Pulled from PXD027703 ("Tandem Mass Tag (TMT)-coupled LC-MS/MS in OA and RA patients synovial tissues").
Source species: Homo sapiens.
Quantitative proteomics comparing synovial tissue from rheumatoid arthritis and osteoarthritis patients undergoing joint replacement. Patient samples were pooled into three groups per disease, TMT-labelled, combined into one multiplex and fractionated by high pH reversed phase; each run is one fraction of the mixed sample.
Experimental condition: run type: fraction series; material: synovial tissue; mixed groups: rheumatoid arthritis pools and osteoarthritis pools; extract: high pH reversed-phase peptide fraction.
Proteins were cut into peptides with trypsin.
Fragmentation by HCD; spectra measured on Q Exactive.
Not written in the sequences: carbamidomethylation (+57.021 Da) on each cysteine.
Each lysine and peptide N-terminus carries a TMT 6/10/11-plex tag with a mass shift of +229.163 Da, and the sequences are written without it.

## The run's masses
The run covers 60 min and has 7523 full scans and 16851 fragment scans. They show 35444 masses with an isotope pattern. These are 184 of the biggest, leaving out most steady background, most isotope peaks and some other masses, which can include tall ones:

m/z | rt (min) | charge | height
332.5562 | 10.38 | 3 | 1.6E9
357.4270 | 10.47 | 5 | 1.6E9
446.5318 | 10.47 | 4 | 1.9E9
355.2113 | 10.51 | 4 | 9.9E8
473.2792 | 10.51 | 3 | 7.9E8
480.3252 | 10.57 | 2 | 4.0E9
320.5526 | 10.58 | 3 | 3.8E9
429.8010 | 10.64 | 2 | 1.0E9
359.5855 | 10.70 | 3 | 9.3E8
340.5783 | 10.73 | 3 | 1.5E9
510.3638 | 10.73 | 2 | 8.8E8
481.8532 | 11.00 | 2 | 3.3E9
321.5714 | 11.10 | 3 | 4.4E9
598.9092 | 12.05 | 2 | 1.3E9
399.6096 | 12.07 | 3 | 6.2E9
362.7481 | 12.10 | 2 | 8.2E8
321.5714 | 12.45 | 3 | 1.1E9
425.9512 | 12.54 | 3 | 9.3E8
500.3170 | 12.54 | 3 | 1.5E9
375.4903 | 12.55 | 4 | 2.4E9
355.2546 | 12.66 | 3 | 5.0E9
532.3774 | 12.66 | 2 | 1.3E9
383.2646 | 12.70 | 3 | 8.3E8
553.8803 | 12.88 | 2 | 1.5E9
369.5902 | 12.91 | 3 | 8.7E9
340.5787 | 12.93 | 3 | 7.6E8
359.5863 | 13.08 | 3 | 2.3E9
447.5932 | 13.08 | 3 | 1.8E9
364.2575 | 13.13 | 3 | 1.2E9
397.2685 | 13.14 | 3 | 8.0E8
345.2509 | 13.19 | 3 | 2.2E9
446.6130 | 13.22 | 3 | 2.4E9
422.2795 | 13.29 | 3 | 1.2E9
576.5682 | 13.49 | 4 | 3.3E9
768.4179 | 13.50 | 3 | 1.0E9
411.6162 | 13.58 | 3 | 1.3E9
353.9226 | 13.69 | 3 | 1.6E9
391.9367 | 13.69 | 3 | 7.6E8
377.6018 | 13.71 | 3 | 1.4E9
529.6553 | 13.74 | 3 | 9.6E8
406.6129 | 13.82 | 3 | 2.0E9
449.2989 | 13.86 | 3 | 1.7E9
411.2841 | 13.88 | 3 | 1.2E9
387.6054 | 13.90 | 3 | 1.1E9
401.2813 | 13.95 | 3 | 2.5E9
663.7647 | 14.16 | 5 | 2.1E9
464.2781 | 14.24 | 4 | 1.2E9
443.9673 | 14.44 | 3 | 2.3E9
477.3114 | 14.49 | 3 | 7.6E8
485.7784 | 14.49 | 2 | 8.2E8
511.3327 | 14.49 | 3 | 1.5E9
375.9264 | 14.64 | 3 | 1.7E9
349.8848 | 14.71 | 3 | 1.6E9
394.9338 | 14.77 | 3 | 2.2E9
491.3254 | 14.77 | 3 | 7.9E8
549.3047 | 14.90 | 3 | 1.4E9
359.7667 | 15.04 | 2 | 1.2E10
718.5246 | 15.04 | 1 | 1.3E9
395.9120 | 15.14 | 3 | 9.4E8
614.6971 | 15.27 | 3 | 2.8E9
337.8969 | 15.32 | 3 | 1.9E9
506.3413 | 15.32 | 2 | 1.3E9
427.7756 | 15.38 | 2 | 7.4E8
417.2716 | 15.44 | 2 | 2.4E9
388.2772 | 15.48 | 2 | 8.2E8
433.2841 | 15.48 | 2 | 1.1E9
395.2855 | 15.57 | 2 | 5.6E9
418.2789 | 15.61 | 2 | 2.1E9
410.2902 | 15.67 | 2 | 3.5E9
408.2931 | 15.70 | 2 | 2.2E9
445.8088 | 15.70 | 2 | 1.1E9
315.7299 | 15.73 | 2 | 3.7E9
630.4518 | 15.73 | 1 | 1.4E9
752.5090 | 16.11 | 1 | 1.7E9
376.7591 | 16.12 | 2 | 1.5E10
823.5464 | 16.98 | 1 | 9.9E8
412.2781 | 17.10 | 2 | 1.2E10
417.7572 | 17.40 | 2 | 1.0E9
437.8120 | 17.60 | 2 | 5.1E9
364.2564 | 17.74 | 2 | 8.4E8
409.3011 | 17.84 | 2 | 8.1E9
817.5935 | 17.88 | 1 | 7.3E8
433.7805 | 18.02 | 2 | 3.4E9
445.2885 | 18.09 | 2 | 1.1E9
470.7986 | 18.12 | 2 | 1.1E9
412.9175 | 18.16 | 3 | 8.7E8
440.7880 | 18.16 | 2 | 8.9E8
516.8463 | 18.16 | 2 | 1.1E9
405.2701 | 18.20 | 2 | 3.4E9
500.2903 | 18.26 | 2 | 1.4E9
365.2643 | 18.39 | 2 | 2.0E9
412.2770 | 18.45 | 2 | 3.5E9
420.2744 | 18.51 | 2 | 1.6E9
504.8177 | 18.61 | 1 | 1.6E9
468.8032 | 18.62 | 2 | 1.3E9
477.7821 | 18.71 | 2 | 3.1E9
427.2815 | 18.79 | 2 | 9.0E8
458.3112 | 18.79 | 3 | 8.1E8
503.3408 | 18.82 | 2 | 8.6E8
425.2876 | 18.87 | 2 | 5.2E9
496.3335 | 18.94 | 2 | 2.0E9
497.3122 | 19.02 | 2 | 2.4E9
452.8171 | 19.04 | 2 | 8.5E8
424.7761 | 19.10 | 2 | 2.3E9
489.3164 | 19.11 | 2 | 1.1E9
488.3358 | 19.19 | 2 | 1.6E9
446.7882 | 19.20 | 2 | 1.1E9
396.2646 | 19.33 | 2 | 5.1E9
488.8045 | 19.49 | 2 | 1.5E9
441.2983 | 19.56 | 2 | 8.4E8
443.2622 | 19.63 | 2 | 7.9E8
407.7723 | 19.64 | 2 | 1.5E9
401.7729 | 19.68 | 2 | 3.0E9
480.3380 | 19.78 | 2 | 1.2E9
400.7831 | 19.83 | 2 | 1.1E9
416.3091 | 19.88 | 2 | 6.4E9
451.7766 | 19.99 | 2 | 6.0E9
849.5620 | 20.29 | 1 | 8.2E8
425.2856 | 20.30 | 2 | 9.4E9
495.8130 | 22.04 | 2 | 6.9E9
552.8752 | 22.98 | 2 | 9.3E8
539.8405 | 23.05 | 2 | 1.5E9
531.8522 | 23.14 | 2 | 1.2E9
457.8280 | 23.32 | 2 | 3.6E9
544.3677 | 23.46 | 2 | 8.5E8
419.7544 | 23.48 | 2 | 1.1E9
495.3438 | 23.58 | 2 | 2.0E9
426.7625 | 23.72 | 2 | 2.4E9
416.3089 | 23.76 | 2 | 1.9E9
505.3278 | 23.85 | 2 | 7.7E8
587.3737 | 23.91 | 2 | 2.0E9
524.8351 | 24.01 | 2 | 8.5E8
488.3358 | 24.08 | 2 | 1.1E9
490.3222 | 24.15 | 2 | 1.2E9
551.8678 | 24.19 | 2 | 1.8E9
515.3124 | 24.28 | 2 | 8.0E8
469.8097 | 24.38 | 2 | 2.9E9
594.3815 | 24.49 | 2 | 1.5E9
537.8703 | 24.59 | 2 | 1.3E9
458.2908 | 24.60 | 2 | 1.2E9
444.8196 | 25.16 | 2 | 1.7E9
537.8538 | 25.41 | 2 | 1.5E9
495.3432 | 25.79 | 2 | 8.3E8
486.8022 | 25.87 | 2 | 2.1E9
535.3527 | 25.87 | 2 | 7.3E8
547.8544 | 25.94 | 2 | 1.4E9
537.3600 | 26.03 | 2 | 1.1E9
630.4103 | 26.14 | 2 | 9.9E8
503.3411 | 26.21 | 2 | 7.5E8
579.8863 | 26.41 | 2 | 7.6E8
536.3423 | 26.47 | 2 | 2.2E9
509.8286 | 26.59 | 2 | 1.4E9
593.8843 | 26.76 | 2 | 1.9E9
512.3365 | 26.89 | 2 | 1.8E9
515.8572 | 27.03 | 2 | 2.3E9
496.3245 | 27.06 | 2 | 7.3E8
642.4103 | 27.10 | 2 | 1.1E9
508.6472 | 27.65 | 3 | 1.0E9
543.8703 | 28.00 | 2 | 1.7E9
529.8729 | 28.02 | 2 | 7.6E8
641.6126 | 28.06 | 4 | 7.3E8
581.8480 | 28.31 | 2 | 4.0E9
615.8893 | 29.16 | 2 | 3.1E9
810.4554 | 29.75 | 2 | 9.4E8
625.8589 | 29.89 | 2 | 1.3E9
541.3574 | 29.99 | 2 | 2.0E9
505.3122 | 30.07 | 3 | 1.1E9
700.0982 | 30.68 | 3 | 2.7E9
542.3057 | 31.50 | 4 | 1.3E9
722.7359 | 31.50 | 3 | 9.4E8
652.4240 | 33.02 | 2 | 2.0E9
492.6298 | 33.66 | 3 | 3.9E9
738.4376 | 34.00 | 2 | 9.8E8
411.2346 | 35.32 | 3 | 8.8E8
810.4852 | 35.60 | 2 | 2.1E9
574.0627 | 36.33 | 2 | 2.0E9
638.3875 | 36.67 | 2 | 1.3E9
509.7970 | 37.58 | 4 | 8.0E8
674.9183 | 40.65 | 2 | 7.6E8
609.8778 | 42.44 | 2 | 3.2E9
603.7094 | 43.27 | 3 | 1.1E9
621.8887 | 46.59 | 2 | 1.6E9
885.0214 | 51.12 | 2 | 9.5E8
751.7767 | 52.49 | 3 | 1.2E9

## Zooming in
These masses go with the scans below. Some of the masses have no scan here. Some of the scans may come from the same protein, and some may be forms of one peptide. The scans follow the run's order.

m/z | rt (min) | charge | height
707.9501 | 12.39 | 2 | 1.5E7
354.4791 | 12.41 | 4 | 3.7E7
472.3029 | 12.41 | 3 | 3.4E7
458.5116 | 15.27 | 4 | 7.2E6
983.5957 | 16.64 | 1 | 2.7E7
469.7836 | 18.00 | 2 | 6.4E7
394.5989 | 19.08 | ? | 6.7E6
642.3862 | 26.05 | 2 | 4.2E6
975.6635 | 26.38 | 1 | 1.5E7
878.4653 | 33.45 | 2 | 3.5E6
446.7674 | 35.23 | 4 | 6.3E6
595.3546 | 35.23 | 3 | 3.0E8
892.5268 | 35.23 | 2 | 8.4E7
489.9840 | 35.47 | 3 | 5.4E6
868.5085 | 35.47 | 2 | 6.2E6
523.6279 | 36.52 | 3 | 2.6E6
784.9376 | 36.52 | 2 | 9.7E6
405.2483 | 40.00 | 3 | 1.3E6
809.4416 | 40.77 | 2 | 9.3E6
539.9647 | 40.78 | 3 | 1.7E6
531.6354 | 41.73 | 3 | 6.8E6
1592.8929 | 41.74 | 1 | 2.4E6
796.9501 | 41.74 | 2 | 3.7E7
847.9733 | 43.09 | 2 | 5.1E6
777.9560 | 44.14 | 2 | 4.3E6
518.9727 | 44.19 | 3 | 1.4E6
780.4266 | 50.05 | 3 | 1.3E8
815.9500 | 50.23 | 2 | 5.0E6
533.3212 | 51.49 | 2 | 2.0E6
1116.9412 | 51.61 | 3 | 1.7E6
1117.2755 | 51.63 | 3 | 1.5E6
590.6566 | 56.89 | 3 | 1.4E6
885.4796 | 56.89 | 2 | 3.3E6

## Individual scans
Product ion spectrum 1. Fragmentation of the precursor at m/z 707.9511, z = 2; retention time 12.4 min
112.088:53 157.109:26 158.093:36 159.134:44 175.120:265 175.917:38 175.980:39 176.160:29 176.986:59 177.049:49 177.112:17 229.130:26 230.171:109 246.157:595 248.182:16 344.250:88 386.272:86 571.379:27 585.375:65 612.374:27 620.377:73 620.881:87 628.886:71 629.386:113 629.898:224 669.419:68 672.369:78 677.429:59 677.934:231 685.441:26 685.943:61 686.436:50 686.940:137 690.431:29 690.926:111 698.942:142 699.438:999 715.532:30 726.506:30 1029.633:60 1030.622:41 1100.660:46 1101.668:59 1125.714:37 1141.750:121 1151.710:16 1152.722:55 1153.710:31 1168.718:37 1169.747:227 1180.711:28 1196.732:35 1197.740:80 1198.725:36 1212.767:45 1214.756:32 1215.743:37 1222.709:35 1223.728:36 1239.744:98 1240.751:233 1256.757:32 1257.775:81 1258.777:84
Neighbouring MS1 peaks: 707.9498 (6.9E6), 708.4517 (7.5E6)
Fragment matches: y1 175.120, y2 246.157, y6 672.369, y7 1029.633, b1 386.272, b6 1169.747, b6²⁺ 585.375, y1-H2O 157.109, y1-NH3 158.093, y2-NH3 229.130, b2-NH3 726.506, b6-NH3 1152.722, a2 715.532, a6 1141.750, precursor-H2O²⁺ 698.942, precursor-NH3²⁺ 699.438, Imm-R-NH3 112.088, tag ion 230.171
Candidate: RKPVTEAR (probable)

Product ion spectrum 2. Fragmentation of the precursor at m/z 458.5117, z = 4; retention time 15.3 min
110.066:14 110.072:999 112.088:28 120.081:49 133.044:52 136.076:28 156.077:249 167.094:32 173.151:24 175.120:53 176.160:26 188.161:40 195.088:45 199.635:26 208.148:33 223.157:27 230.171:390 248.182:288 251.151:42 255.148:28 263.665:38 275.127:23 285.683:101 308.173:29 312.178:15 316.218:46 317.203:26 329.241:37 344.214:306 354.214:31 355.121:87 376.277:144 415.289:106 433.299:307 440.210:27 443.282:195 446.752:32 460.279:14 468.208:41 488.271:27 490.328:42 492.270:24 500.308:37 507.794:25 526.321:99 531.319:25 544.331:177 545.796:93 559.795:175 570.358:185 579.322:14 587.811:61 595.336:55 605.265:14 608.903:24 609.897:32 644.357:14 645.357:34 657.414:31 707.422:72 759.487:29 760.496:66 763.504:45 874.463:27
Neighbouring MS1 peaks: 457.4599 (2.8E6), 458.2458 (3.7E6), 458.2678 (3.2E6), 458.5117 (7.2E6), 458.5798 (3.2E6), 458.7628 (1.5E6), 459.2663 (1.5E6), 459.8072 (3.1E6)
Fragment matches: y1 376.277, y2 433.299, y3 570.358, y3²⁺ 285.683, y4 707.422, y4²⁺ 354.214, y7²⁺ 507.794, y8²⁺ 587.811, y9²⁺ 644.357, b1 344.214, b2 443.282, b3 544.331, b4 657.414, b6 874.463, b3-H2O 526.321, a1 316.218, a2 415.289, int. GH-CO 167.094, int. GH 195.088, int. HL-CO 223.157, int. HL 251.151, int. HH 275.127, int. GHL 308.173, int. CGH 355.121, int. LCGH 468.208, Imm-H 110.072, Imm-C(cam) 133.044, tag ion 230.171
Candidate: NVTLCGHLHHGK (confident)

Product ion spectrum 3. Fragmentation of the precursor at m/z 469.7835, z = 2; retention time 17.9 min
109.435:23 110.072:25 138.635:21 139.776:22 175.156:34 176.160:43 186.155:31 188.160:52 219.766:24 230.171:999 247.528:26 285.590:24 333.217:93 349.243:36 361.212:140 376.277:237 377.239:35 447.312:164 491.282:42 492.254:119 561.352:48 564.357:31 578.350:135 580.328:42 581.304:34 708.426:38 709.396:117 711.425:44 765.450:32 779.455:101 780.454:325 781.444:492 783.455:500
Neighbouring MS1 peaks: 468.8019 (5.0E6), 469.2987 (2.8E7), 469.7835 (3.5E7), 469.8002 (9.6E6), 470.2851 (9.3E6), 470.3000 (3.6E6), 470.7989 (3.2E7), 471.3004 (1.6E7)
Fragment matches: no assignments
Candidate: not identified

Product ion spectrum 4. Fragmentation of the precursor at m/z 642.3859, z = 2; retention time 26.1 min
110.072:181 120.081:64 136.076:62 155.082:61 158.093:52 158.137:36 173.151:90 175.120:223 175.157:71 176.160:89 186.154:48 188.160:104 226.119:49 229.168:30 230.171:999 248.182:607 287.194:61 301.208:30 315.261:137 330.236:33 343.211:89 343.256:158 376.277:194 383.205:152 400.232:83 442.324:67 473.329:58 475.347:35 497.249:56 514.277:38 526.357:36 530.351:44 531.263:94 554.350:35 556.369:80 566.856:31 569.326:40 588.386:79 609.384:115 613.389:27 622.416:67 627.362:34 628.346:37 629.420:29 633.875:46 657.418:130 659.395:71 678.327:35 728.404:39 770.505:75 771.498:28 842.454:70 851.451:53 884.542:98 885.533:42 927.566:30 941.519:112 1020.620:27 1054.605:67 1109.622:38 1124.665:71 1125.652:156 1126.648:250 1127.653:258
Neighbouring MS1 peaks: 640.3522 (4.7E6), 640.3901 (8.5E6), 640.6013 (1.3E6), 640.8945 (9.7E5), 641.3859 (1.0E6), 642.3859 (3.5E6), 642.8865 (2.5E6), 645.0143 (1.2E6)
Fragment matches: y1 175.120, y4 400.232, y5 514.277, y6 627.362, y7 728.404, y8 842.454, y9 941.519, b1 343.256, b2 442.324, b3 556.369, b4 657.418, b5 770.505, b6 884.542, y1-NH3 158.093, y4-NH3 383.205, y5-NH3 497.249, b8-H2O 1020.620, a1 315.261, a4 629.420, precursor-NH3²⁺ 633.875, int. PGA 226.119, tag ion 230.171
Candidate: LVNTINPGAR (confident)

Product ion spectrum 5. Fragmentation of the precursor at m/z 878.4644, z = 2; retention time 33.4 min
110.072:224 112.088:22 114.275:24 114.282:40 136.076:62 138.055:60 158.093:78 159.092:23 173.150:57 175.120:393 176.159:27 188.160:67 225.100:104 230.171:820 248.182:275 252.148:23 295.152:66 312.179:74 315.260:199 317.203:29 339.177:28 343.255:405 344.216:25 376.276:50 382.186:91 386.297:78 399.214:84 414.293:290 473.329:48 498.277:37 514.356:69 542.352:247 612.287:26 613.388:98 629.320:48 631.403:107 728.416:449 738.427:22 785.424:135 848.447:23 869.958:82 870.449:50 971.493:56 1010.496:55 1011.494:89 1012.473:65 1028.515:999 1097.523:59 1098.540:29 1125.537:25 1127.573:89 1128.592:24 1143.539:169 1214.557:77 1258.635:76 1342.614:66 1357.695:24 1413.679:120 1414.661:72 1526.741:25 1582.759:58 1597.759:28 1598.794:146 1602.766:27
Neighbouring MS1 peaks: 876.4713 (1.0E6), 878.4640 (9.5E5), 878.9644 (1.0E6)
Fragment matches: y1 175.120, y2 312.179, y3 399.214, y4 498.277, y5 629.320, y8 971.493, y9 1028.515, y10 1143.539, y11 1214.557, y12 1342.614, y13 1413.679, b1 343.255, b2 414.293, b3 542.352, b4 613.388, b5 728.416, b6 785.424, b10 1258.635, b11 1357.695, y1-NH3 158.093, y2-NH3 295.152, y3-NH3 382.186, y5-NH3 612.287, y9-H2O 1010.496, y10-H2O 1125.537, b8-NH3 1011.494, a1 315.260, a2 386.297, a3 514.356, precursor-NH3²⁺ 869.958, int. SH 225.100, Imm-H 110.072, Imm-R-NH3 112.088, Imm-W 159.092, tag ion 230.171
Candidate: LAQAN[Deamidated]GWGVMVSHR (confident)

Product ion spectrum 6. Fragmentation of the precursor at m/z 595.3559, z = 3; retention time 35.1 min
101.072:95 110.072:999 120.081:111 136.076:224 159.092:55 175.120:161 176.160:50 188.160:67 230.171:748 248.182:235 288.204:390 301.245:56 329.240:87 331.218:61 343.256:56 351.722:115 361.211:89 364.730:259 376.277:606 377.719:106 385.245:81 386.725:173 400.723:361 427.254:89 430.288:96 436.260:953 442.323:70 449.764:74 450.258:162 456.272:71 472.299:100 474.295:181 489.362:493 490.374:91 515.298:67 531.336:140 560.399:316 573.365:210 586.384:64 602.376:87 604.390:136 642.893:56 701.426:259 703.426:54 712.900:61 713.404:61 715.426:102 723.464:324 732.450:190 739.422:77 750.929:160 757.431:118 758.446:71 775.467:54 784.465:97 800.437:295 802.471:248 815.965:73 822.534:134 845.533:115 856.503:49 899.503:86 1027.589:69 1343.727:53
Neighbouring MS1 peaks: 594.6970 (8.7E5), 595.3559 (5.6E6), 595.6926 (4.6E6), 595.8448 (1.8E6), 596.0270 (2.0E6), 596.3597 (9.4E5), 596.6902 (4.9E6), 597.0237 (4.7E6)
Fragment matches: y1 376.277, y2 489.362, y3 604.390, y4 732.450, y5 845.533, b1 361.211, b2 474.295, b3 573.365, b4 701.426, b5 802.471, y3-H2O 586.384, y4-NH3 715.426, y10-H2O²⁺ 703.426, b5-H2O 784.465, Imm-Q 101.072, Imm-H 110.072, tag ion 230.171
Candidate: MLVQTHLQDLK (confident)

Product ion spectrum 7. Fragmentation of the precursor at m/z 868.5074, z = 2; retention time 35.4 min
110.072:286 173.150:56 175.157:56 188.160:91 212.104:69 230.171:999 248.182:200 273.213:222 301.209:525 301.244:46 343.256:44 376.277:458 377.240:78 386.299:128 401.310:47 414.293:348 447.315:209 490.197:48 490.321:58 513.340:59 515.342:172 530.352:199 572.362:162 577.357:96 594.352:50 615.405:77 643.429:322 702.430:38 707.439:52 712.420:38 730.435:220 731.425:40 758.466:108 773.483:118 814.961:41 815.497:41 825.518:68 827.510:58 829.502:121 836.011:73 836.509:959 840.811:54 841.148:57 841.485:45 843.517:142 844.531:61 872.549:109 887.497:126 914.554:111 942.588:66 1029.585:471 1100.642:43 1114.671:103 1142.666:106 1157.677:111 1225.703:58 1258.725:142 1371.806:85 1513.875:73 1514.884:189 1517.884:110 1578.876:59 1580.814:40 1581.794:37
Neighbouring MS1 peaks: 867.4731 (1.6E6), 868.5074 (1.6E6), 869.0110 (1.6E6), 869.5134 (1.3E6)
Fragment matches: y1 376.277, y2 447.315, y3 594.352, y4 707.439, b1 301.209, b2 414.293, b3 515.342, b4 572.362, b6 730.435, b7 843.517, b8 914.554, b9 1029.585, b10 1142.666, y3-CH4SO 530.352, y5-CH4SO 758.466, y6-CH4SO 829.502, y7-CH4SO 942.588, y10-CH4SO 1157.677, y11-CH4SO 1258.725, y12-CH4SO 1371.806, b6-H2O 712.420, b11-CH4SO 1225.703, a1 273.213, a2 386.299, a10 1114.671, precursor-CH4SO²⁺ 836.509, tag ion 230.171
Candidate: AITGASLADIM[Oxidation]AK (confident)

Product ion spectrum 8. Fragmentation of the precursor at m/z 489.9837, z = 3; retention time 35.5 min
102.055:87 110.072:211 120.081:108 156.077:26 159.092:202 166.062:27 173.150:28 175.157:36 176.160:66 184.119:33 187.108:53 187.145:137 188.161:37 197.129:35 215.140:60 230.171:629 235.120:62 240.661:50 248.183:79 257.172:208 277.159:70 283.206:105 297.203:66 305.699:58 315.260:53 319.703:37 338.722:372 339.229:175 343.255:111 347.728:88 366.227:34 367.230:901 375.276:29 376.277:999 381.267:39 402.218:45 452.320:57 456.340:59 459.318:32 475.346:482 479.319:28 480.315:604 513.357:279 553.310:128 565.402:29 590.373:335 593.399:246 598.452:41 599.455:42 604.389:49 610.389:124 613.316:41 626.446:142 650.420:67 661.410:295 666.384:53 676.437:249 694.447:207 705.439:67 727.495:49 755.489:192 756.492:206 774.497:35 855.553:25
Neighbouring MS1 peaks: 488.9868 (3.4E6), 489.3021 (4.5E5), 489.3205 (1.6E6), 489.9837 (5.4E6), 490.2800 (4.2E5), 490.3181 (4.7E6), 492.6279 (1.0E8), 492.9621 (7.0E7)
Fragment matches: y1 376.277, y2 475.346, y3 590.373, y4 661.410, y5 774.497, b1 367.230, b1²⁺ 184.119, b2 480.315, b2²⁺ 240.661, b3 593.399, b3²⁺ 297.203, b4 694.447, b4²⁺ 347.728, b4-H2O 676.437, b4-H2O²⁺ 338.722, a2 452.320, a3 565.402, int. LT-CO 187.145, int. LT-H2O 197.129, int. LT 215.140, Imm-H 110.072, tag ion 230.171
Candidate: HLLTLADVK (confident)

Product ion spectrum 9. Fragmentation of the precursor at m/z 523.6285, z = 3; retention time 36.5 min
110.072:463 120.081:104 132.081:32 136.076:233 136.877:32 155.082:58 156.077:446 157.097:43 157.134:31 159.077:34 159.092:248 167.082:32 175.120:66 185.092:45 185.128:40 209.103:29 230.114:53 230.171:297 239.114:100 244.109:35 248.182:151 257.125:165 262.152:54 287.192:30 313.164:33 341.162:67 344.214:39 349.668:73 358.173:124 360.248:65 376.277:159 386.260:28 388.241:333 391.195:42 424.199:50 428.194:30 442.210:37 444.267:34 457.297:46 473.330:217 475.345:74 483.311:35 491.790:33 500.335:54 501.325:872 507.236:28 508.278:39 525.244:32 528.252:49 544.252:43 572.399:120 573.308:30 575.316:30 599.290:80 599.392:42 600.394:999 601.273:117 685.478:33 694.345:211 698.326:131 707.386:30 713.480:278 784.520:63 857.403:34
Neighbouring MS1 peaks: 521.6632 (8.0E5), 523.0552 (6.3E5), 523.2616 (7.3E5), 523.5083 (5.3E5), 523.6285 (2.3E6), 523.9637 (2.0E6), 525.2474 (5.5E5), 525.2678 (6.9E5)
Fragment matches: y1 156.077, y2 257.125, y3 358.173, y4 544.252, y5 601.273, y6 698.326, y6²⁺ 349.668, b1 287.192, b2 388.241, b3 501.325, b4 600.394, b5 713.480, b6 784.520, y2-H2O 239.114, b3-H2O 483.311, a2 360.248, a3 473.330, a4 572.399, int. PG 155.082, int. SP-CO 157.097, int. LA-CO 157.134, int. AS 159.077, int. SP-H2O 167.082, int. SP 185.092, int. LA 185.128, int. GW 244.109, int. PGW 341.162, int. SPGW 428.194, int. PGWT 442.210, Imm-H 110.072, Imm-W 159.092, tag ion 230.171
Candidate: GTIVLASPGWTTH (confident)

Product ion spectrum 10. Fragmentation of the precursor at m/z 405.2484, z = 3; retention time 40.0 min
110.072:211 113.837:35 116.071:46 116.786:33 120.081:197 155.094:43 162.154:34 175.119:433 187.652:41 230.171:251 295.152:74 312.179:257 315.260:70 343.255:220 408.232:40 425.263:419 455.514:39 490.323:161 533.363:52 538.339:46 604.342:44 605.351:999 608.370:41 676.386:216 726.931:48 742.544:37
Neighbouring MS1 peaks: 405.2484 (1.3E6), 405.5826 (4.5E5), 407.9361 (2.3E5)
Fragment matches: no assignments
Candidate: unassigned

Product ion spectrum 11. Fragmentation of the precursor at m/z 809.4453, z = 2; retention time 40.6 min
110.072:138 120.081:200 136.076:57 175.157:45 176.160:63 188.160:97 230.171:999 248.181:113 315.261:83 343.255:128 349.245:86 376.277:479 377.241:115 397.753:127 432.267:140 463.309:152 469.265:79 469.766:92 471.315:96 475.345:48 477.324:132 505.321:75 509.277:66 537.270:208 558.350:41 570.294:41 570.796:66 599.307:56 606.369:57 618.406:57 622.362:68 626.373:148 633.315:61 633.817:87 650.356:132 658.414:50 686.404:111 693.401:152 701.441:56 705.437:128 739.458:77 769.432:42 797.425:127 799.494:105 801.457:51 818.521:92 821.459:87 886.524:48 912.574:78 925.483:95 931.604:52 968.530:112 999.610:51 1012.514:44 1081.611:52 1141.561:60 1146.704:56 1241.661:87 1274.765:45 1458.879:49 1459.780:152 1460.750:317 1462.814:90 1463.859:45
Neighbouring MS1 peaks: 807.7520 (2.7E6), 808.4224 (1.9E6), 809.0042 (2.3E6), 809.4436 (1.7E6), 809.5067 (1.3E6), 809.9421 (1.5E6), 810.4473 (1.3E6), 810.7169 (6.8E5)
Fragment matches: y1 376.277, y2 477.324, y3 606.369, y4 693.401, y5 821.459, y6 968.530, y7 1081.611, b1 377.241, b2 537.270, b3 650.356, b4 797.425, b5 925.483, b6 1012.514, b7 1141.561, a1 349.245, a2 509.277, a3 622.362, a4 769.432, Imm-F 120.081, tag ion 230.171
Candidate: FCLFQSETK (confident)

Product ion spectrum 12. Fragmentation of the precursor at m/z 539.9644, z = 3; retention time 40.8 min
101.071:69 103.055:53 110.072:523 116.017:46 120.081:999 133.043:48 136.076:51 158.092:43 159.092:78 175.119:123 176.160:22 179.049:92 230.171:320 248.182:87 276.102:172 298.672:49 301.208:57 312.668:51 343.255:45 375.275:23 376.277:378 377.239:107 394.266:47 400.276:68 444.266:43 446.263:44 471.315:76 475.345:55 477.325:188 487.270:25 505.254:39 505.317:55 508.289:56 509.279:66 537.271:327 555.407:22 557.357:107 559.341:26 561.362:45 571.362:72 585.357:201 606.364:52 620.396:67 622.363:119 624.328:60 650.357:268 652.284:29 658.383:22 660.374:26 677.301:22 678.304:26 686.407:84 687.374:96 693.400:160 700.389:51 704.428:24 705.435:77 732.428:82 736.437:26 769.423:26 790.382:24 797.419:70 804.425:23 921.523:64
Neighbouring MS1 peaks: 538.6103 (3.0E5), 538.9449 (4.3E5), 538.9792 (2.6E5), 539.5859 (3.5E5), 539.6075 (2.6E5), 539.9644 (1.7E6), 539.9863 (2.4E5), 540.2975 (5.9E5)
The same neutral mass as scan 11, in a different charge state and at about the same time. Shared peaks include scan 11's b1, b2, b3, b4, y1, y2, y3 and y4.
Fragment matches: y1 376.277, y2 477.325, y3 606.364, y4 693.400, b1 377.239, b2 537.271, b3 650.357, b4 797.419, y5-NH3 804.425, a2 509.279, a3 622.363, Imm-Q 101.071, Imm-F 120.081, Imm-C(cam) 133.043, tag ion 230.171
Candidate: FCLFQSETK (confident)

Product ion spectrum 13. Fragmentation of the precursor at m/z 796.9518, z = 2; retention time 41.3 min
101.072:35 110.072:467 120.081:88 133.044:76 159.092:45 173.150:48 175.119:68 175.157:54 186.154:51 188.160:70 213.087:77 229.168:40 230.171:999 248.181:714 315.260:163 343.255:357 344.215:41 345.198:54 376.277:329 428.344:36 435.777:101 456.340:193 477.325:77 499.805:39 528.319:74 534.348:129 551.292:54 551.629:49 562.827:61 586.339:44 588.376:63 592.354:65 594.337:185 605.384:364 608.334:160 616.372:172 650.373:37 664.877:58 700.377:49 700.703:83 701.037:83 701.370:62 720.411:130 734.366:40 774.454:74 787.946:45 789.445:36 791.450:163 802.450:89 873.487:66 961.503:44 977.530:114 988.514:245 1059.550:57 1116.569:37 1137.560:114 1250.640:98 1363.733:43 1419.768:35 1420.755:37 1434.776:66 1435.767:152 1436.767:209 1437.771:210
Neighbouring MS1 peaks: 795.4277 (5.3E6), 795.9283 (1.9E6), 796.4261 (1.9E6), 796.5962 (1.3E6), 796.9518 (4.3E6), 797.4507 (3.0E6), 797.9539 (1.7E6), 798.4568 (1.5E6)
Fragment matches: y1 376.277, y2 477.325, y3 534.348, y4 605.384, y5 720.411, y6 791.450, y7 977.530, y8 1137.560, y9 1250.640, b1 343.255, b2 456.340, b3 616.372, b4 802.450, b5 873.487, b6 988.514, b7 1059.550, b8 1116.569, a1 315.260, a2 428.344, a3 588.376, a4 774.454, precursor-H2O²⁺ 787.946, Imm-C(cam) 133.044, Imm-W 159.092, tag ion 230.171
Candidate: LLCWADAGTK (confident)

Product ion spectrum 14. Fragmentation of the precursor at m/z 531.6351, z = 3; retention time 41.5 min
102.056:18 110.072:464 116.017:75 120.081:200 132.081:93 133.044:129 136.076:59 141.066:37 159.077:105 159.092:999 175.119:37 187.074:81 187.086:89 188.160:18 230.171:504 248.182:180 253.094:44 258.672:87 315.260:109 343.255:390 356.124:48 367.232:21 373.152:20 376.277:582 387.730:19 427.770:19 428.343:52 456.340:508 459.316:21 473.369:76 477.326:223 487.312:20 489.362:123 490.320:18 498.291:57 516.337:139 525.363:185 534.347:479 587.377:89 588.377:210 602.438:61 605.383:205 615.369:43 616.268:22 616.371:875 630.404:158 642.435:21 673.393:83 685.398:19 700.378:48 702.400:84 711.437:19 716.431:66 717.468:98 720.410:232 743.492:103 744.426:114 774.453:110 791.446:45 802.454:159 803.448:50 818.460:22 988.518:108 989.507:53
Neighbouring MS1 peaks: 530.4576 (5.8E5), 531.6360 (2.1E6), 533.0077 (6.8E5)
Same neutral mass as scan 13, in a different charge state and at about the same time. Shared peaks include scan 13's b4, b6, y1, y2, y3, y4, y5 and y6.
Fragment matches: y1 376.277, y2 477.326, y3 534.347, y4 605.383, y5 720.410, y6 791.446, b1 343.255, b2 456.340, b3 616.371, b4 802.454, b6 988.518, y2-H2O 459.316, y3-H2O 516.337, y3-H2O²⁺ 258.672, y4-H2O 587.377, y5-H2O 702.400, a1 315.260, a2 428.343, a3 588.377, a4 774.453, int. GT-H2O 141.066, int. GT 159.077, int. WAD 373.152, Imm-C(cam) 133.044, Imm-W 159.092, tag ion 230.171
Candidate: LLCWADAGTK (confident)

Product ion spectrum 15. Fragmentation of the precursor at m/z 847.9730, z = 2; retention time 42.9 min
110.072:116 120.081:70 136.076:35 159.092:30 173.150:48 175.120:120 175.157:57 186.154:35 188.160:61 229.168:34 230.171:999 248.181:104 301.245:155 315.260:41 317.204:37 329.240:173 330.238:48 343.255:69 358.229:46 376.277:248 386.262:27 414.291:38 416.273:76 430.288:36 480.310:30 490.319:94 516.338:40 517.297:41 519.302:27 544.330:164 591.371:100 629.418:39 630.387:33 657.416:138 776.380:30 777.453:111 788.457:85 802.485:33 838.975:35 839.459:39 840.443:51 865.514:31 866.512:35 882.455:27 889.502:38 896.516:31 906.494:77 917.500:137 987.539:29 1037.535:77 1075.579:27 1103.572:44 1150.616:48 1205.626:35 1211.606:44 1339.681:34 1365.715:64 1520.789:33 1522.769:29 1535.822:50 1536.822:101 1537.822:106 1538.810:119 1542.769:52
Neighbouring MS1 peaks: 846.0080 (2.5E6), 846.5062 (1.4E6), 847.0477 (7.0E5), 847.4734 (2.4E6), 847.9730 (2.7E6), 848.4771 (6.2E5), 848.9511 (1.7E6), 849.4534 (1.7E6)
Fragment matches: no assignments
Candidate: unknown

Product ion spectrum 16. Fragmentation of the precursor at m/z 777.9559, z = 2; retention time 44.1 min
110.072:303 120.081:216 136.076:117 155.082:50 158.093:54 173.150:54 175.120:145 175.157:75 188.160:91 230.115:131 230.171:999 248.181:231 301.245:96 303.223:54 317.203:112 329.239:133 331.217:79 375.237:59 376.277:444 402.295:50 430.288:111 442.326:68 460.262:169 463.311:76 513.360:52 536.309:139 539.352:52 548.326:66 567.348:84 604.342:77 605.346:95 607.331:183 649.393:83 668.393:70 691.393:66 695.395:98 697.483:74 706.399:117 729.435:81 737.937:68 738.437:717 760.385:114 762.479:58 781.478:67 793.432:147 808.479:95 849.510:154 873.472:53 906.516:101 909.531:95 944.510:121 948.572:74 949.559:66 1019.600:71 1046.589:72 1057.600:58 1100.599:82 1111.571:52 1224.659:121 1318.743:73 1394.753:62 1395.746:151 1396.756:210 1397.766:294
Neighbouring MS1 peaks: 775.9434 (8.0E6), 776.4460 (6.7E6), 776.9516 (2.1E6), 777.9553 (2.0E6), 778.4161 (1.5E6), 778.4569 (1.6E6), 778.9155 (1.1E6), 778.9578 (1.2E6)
Fragment matches: y1 376.277, y2 536.309, y3 649.393, y4 762.479, y5 849.510, y6 948.572, y7²⁺ 548.326, b1 331.217, b2 460.262, b3 607.331, b4 706.399, b5 793.432, b6 906.516, b7 1019.600, a1 303.223, Imm-F 120.081, tag ion 230.171
Candidate: TEFVSLLCK (confident)

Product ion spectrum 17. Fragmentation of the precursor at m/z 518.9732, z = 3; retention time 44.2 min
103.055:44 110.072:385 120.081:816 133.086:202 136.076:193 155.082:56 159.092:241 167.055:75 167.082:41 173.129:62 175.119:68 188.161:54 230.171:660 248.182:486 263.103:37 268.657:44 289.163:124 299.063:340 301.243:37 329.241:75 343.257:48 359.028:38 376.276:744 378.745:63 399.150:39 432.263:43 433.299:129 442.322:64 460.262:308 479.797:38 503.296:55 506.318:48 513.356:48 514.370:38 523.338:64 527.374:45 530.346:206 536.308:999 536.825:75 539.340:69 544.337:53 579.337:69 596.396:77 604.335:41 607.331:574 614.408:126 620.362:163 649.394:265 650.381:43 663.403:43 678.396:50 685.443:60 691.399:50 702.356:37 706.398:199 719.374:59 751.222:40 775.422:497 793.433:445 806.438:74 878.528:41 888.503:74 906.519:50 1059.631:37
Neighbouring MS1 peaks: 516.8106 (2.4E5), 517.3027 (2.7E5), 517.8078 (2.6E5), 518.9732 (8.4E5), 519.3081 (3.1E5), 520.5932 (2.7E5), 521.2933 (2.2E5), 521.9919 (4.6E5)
Same neutral mass as scan 16, in a different charge state and at about the same time. Shared peaks include that scan's b2, b3, b4, b5, b6, y1, y2 and y3.
Fragment matches: y1 376.276, y2 536.308, y2²⁺ 268.657, y3 649.394, b2 460.262, b3 607.331, b4 706.398, b5 793.433, b6 906.519, y8-NH3²⁺ 604.335, b5-H2O 775.422, b6-H2O 888.503, a2 432.263, a3 579.337, Imm-F 120.081, tag ion 230.171
Candidate: TEFVSLLCK (confident)
Looks chimeric with: VLATAFDTTLGGR (3+, m/z 517.63): y1 175.119, y3 289.163, b2 442.322, y5 503.296, b4 614.408, b5 685.443, y7 719.374

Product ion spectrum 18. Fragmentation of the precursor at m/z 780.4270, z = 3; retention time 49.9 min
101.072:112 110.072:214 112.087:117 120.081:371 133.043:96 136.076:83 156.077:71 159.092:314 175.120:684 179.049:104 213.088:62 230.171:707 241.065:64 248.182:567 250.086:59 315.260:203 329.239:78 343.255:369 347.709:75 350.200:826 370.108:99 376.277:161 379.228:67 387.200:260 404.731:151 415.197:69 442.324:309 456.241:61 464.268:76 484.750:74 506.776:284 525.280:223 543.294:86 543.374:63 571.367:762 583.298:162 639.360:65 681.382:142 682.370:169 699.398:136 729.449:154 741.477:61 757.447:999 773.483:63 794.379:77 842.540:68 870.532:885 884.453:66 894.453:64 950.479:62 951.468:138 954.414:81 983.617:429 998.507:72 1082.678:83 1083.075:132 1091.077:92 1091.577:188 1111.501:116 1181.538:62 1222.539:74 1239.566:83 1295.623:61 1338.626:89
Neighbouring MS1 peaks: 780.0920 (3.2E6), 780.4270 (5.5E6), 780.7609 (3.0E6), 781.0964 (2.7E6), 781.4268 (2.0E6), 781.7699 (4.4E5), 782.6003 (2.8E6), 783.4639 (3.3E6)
Fragment matches: no assignments
Candidate: unknown

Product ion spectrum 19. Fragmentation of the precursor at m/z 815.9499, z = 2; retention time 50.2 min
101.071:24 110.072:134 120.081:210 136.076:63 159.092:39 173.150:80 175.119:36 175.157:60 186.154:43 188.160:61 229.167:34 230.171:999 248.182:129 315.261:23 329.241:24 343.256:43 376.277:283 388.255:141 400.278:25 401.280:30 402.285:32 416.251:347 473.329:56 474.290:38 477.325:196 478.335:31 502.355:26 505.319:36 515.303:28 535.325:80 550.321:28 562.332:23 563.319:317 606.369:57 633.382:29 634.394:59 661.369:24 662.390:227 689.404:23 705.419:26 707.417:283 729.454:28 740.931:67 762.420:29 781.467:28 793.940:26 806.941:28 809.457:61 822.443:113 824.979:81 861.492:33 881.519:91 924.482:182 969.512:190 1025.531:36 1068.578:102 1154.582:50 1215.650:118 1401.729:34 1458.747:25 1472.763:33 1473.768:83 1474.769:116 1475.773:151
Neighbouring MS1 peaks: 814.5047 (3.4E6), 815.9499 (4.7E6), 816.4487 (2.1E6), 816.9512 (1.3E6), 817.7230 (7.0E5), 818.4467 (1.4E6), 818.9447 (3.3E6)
Fragment matches: y1 376.277, y2 477.325, y3 606.369, y4 707.417, y5 822.443, y6 969.512, y7 1068.578, y8 1215.650, b1 416.251, b2 563.319, b3 662.390, b4 809.457, b5 924.482, b6 1025.531, b7 1154.582, y4-H2O 689.404, a1 388.255, a2 535.325, a3 634.394, a4 781.467, precursor-H2O²⁺ 806.941, Imm-F 120.081, Imm-W 159.092, tag ion 230.171
Candidate: WFVFDTETK (confident)

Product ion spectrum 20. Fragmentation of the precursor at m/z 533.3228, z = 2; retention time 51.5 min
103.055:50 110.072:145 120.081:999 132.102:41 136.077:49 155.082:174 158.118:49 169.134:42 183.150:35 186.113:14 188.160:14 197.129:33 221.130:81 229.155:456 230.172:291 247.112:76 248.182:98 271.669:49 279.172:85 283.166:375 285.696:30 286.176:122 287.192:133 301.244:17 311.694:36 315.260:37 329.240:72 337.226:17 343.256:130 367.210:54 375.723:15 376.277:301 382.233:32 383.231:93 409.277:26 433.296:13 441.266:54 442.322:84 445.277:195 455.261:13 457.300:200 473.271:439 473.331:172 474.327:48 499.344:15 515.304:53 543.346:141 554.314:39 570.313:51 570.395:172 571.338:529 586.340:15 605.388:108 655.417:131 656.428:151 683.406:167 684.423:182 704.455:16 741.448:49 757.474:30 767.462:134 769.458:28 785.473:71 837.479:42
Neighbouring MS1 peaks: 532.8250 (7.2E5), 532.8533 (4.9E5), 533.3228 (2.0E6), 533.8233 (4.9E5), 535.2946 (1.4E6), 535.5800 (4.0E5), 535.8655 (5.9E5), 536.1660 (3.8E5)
Fragment matches: y1 132.102, y2 229.155, y3 286.176, y4 383.231, b1 287.192, b2 473.271, b3 570.313, b4 683.406, b6 837.479, b2-H2O 455.261, a2 445.277, a4 655.417, tag ion 230.172
Candidate: GWPLPGPL (confident)

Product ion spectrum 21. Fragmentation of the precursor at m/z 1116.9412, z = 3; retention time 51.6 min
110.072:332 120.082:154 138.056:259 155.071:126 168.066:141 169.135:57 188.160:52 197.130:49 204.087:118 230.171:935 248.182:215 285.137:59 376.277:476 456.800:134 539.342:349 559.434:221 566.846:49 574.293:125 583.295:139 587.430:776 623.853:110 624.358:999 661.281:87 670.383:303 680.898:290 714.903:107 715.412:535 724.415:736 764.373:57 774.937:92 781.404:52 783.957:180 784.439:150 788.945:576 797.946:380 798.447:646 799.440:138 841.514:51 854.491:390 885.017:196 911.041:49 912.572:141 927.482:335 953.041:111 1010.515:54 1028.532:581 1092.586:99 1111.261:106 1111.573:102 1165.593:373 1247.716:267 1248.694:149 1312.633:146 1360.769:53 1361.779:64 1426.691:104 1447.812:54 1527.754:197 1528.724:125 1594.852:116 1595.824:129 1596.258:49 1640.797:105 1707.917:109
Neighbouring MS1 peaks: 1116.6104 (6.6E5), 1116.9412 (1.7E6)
Fragment matches: y1 376.277, y2 539.342, y3 670.383, y4 798.447, y5 927.482, y6 1028.532, y7 1165.593, y7²⁺ 583.295, y9 1426.691, y10 1527.754, y10²⁺ 764.373, b1 587.430, b4²⁺ 456.800, b6²⁺ 566.846, b7 1247.716, b7²⁺ 624.358, b8²⁺ 680.898, b9 1447.812, b9²⁺ 724.415, b10²⁺ 797.946, b11²⁺ 854.491, b12²⁺ 911.041, y4-NH3 781.404, y6-H2O 1010.515, y7-H2O²⁺ 574.293, b9-H2O²⁺ 715.412, b10-H2O²⁺ 788.945, b13-NH3²⁺ 953.041, a1 559.434, int. PV-CO 169.135, int. PV 197.130, int. FH 285.137, int. PVEGYD 661.281, Imm-H 110.072, Imm-F 120.082, tag ion 230.171
Candidate: KPVEGYDISFLITNFHTEQMYK via the M+1 peak (confident)

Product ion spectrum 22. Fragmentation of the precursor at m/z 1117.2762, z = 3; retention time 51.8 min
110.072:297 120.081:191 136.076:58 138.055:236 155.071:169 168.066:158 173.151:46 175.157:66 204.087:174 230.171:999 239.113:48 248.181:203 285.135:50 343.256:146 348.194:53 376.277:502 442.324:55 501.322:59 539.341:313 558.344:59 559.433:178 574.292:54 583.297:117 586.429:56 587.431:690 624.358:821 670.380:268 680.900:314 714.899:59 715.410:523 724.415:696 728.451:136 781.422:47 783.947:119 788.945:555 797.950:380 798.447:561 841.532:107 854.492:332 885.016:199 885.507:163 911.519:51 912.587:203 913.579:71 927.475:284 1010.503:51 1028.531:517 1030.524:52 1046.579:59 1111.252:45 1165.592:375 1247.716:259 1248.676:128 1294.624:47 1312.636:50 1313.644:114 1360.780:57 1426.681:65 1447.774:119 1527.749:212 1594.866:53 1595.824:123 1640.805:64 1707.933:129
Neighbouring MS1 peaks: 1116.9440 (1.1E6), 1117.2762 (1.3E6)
Fragment matches: y1 376.277, y2 539.341, y3 670.380, y4 798.447, y5 927.475, y6 1028.531, y7 1165.592, y7²⁺ 583.297, y9 1426.681, y10 1527.749, b1 587.431, b4 912.587, b7 1247.716, b7²⁺ 624.358, b8 1360.780, b8²⁺ 680.900, b9²⁺ 724.415, b10²⁺ 797.950, b11²⁺ 854.492, y4-NH3 781.422, y7-H2O²⁺ 574.292, b9-H2O²⁺ 715.410, b10-H2O²⁺ 788.945, a1 559.433, int. HT 239.113, int. FH 285.135, int. ISF 348.194, Imm-H 110.072, Imm-F 120.081, Imm-Y 136.076, tag ion 230.171
Candidate: KPVEGYDISFLITNFHTEQMYK via the M+2 peak (confident)

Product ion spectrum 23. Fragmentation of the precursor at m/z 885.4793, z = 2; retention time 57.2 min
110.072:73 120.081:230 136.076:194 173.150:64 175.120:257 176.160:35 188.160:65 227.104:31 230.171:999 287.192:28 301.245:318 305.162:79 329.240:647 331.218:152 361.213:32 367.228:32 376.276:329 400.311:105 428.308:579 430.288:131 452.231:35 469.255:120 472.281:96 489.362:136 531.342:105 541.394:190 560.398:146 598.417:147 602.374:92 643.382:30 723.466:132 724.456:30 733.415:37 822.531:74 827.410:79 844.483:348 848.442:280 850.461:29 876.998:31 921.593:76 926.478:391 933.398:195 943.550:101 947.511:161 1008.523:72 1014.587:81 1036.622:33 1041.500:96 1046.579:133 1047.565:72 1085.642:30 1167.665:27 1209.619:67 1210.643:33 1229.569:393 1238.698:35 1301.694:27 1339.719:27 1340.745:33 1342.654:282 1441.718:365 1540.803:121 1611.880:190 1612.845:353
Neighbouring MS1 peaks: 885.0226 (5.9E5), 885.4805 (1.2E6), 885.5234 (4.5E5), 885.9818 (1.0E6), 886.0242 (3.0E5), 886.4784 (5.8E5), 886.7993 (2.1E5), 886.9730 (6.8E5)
Fragment matches: y1 175.120, y3 469.255, y7 827.410, y8 926.478, y9 1041.500, y11 1229.569, y12 1342.654, y13 1441.718, b1 329.240, b2 428.308, b3 541.394, b4 598.417, b6 844.483, b7 943.550, b8 1014.587, b9 1085.642, b11 1301.694, y2-NH3 305.162, y3-NH3 452.231, a1 301.245, a2 400.311, Imm-F 120.081, tag ion 230.171
Candidate: VVIGMDVAASEFFR (confident)

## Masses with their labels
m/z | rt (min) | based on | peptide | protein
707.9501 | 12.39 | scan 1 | RKPVTEAR | LTF
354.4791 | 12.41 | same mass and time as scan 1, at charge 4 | RKPVTEAR | LTF
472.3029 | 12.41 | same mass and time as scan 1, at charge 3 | RKPVTEAR | LTF
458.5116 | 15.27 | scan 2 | NVTLCGHLHHGK | EFTUD2
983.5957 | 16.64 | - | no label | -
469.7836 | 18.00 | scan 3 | no label | -
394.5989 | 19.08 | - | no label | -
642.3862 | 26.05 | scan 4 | LVNTINPGAR | UPF1
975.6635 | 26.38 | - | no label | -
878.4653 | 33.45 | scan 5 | LAQAN[Deamidated]GWGVMVSHR | ENO1
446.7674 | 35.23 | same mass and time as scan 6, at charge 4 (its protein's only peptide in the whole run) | MLVQTHLQDLK | SEPTIN1 (rests on one peptide)
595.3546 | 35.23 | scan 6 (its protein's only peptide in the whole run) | MLVQTHLQDLK | SEPTIN1 (rests on one peptide)
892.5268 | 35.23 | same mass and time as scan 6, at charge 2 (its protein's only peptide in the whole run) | MLVQTHLQDLK | SEPTIN1 (rests on one peptide)
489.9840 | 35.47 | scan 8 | HLLTLADVK | RNF213
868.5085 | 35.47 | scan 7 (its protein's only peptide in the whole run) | AITGASLADIM[Oxidation]AK | RPL24 (rests on one peptide)
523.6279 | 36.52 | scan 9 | GTIVLASPGWTTH | PTGR1
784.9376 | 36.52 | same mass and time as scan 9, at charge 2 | GTIVLASPGWTTH | PTGR1
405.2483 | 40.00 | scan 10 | no label | -
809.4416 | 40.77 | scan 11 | FCLFQSETK | LTF
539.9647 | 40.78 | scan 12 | FCLFQSETK | LTF
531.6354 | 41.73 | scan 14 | LLCWADAGTK | NID2
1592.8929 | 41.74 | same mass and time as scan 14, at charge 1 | LLCWADAGTK | NID2
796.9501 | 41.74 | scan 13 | LLCWADAGTK | NID2
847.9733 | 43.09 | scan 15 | no label | -
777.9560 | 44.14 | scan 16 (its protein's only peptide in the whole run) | TEFVSLLCK | MYO1F (rests on one peptide)
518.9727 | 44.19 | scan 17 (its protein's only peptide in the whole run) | TEFVSLLCK | MYO1F (rests on one peptide)
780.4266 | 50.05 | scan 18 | no label | -
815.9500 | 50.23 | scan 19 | WFVFDTETK | EML1
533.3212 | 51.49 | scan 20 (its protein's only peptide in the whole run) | GWPLPGPL | LMF1 (rests on one peptide)
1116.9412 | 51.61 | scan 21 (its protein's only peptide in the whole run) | KPVEGYDISFLITNFHTEQMYK via the M+1 peak | ARPC4 (rests on one peptide)
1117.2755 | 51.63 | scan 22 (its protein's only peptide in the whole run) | KPVEGYDISFLITNFHTEQMYK via the M+2 peak | ARPC4 (rests on one peptide)
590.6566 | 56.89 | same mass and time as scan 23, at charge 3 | VVIGMDVAASEFFR | ENO1
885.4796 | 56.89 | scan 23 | VVIGMDVAASEFFR | ENO1

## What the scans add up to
- Scans 1, 11 and 12: 2 peptides of Lactotransferrin (LTF, P02788). These scans cover residues 599-606 and 650-658 of its 710 residues.
- Scans 5 and 23: 2 peptides of Alpha-enolase (ENO1, P06733). These scans cover residues 240-253 and 359-372 of its 434 residues.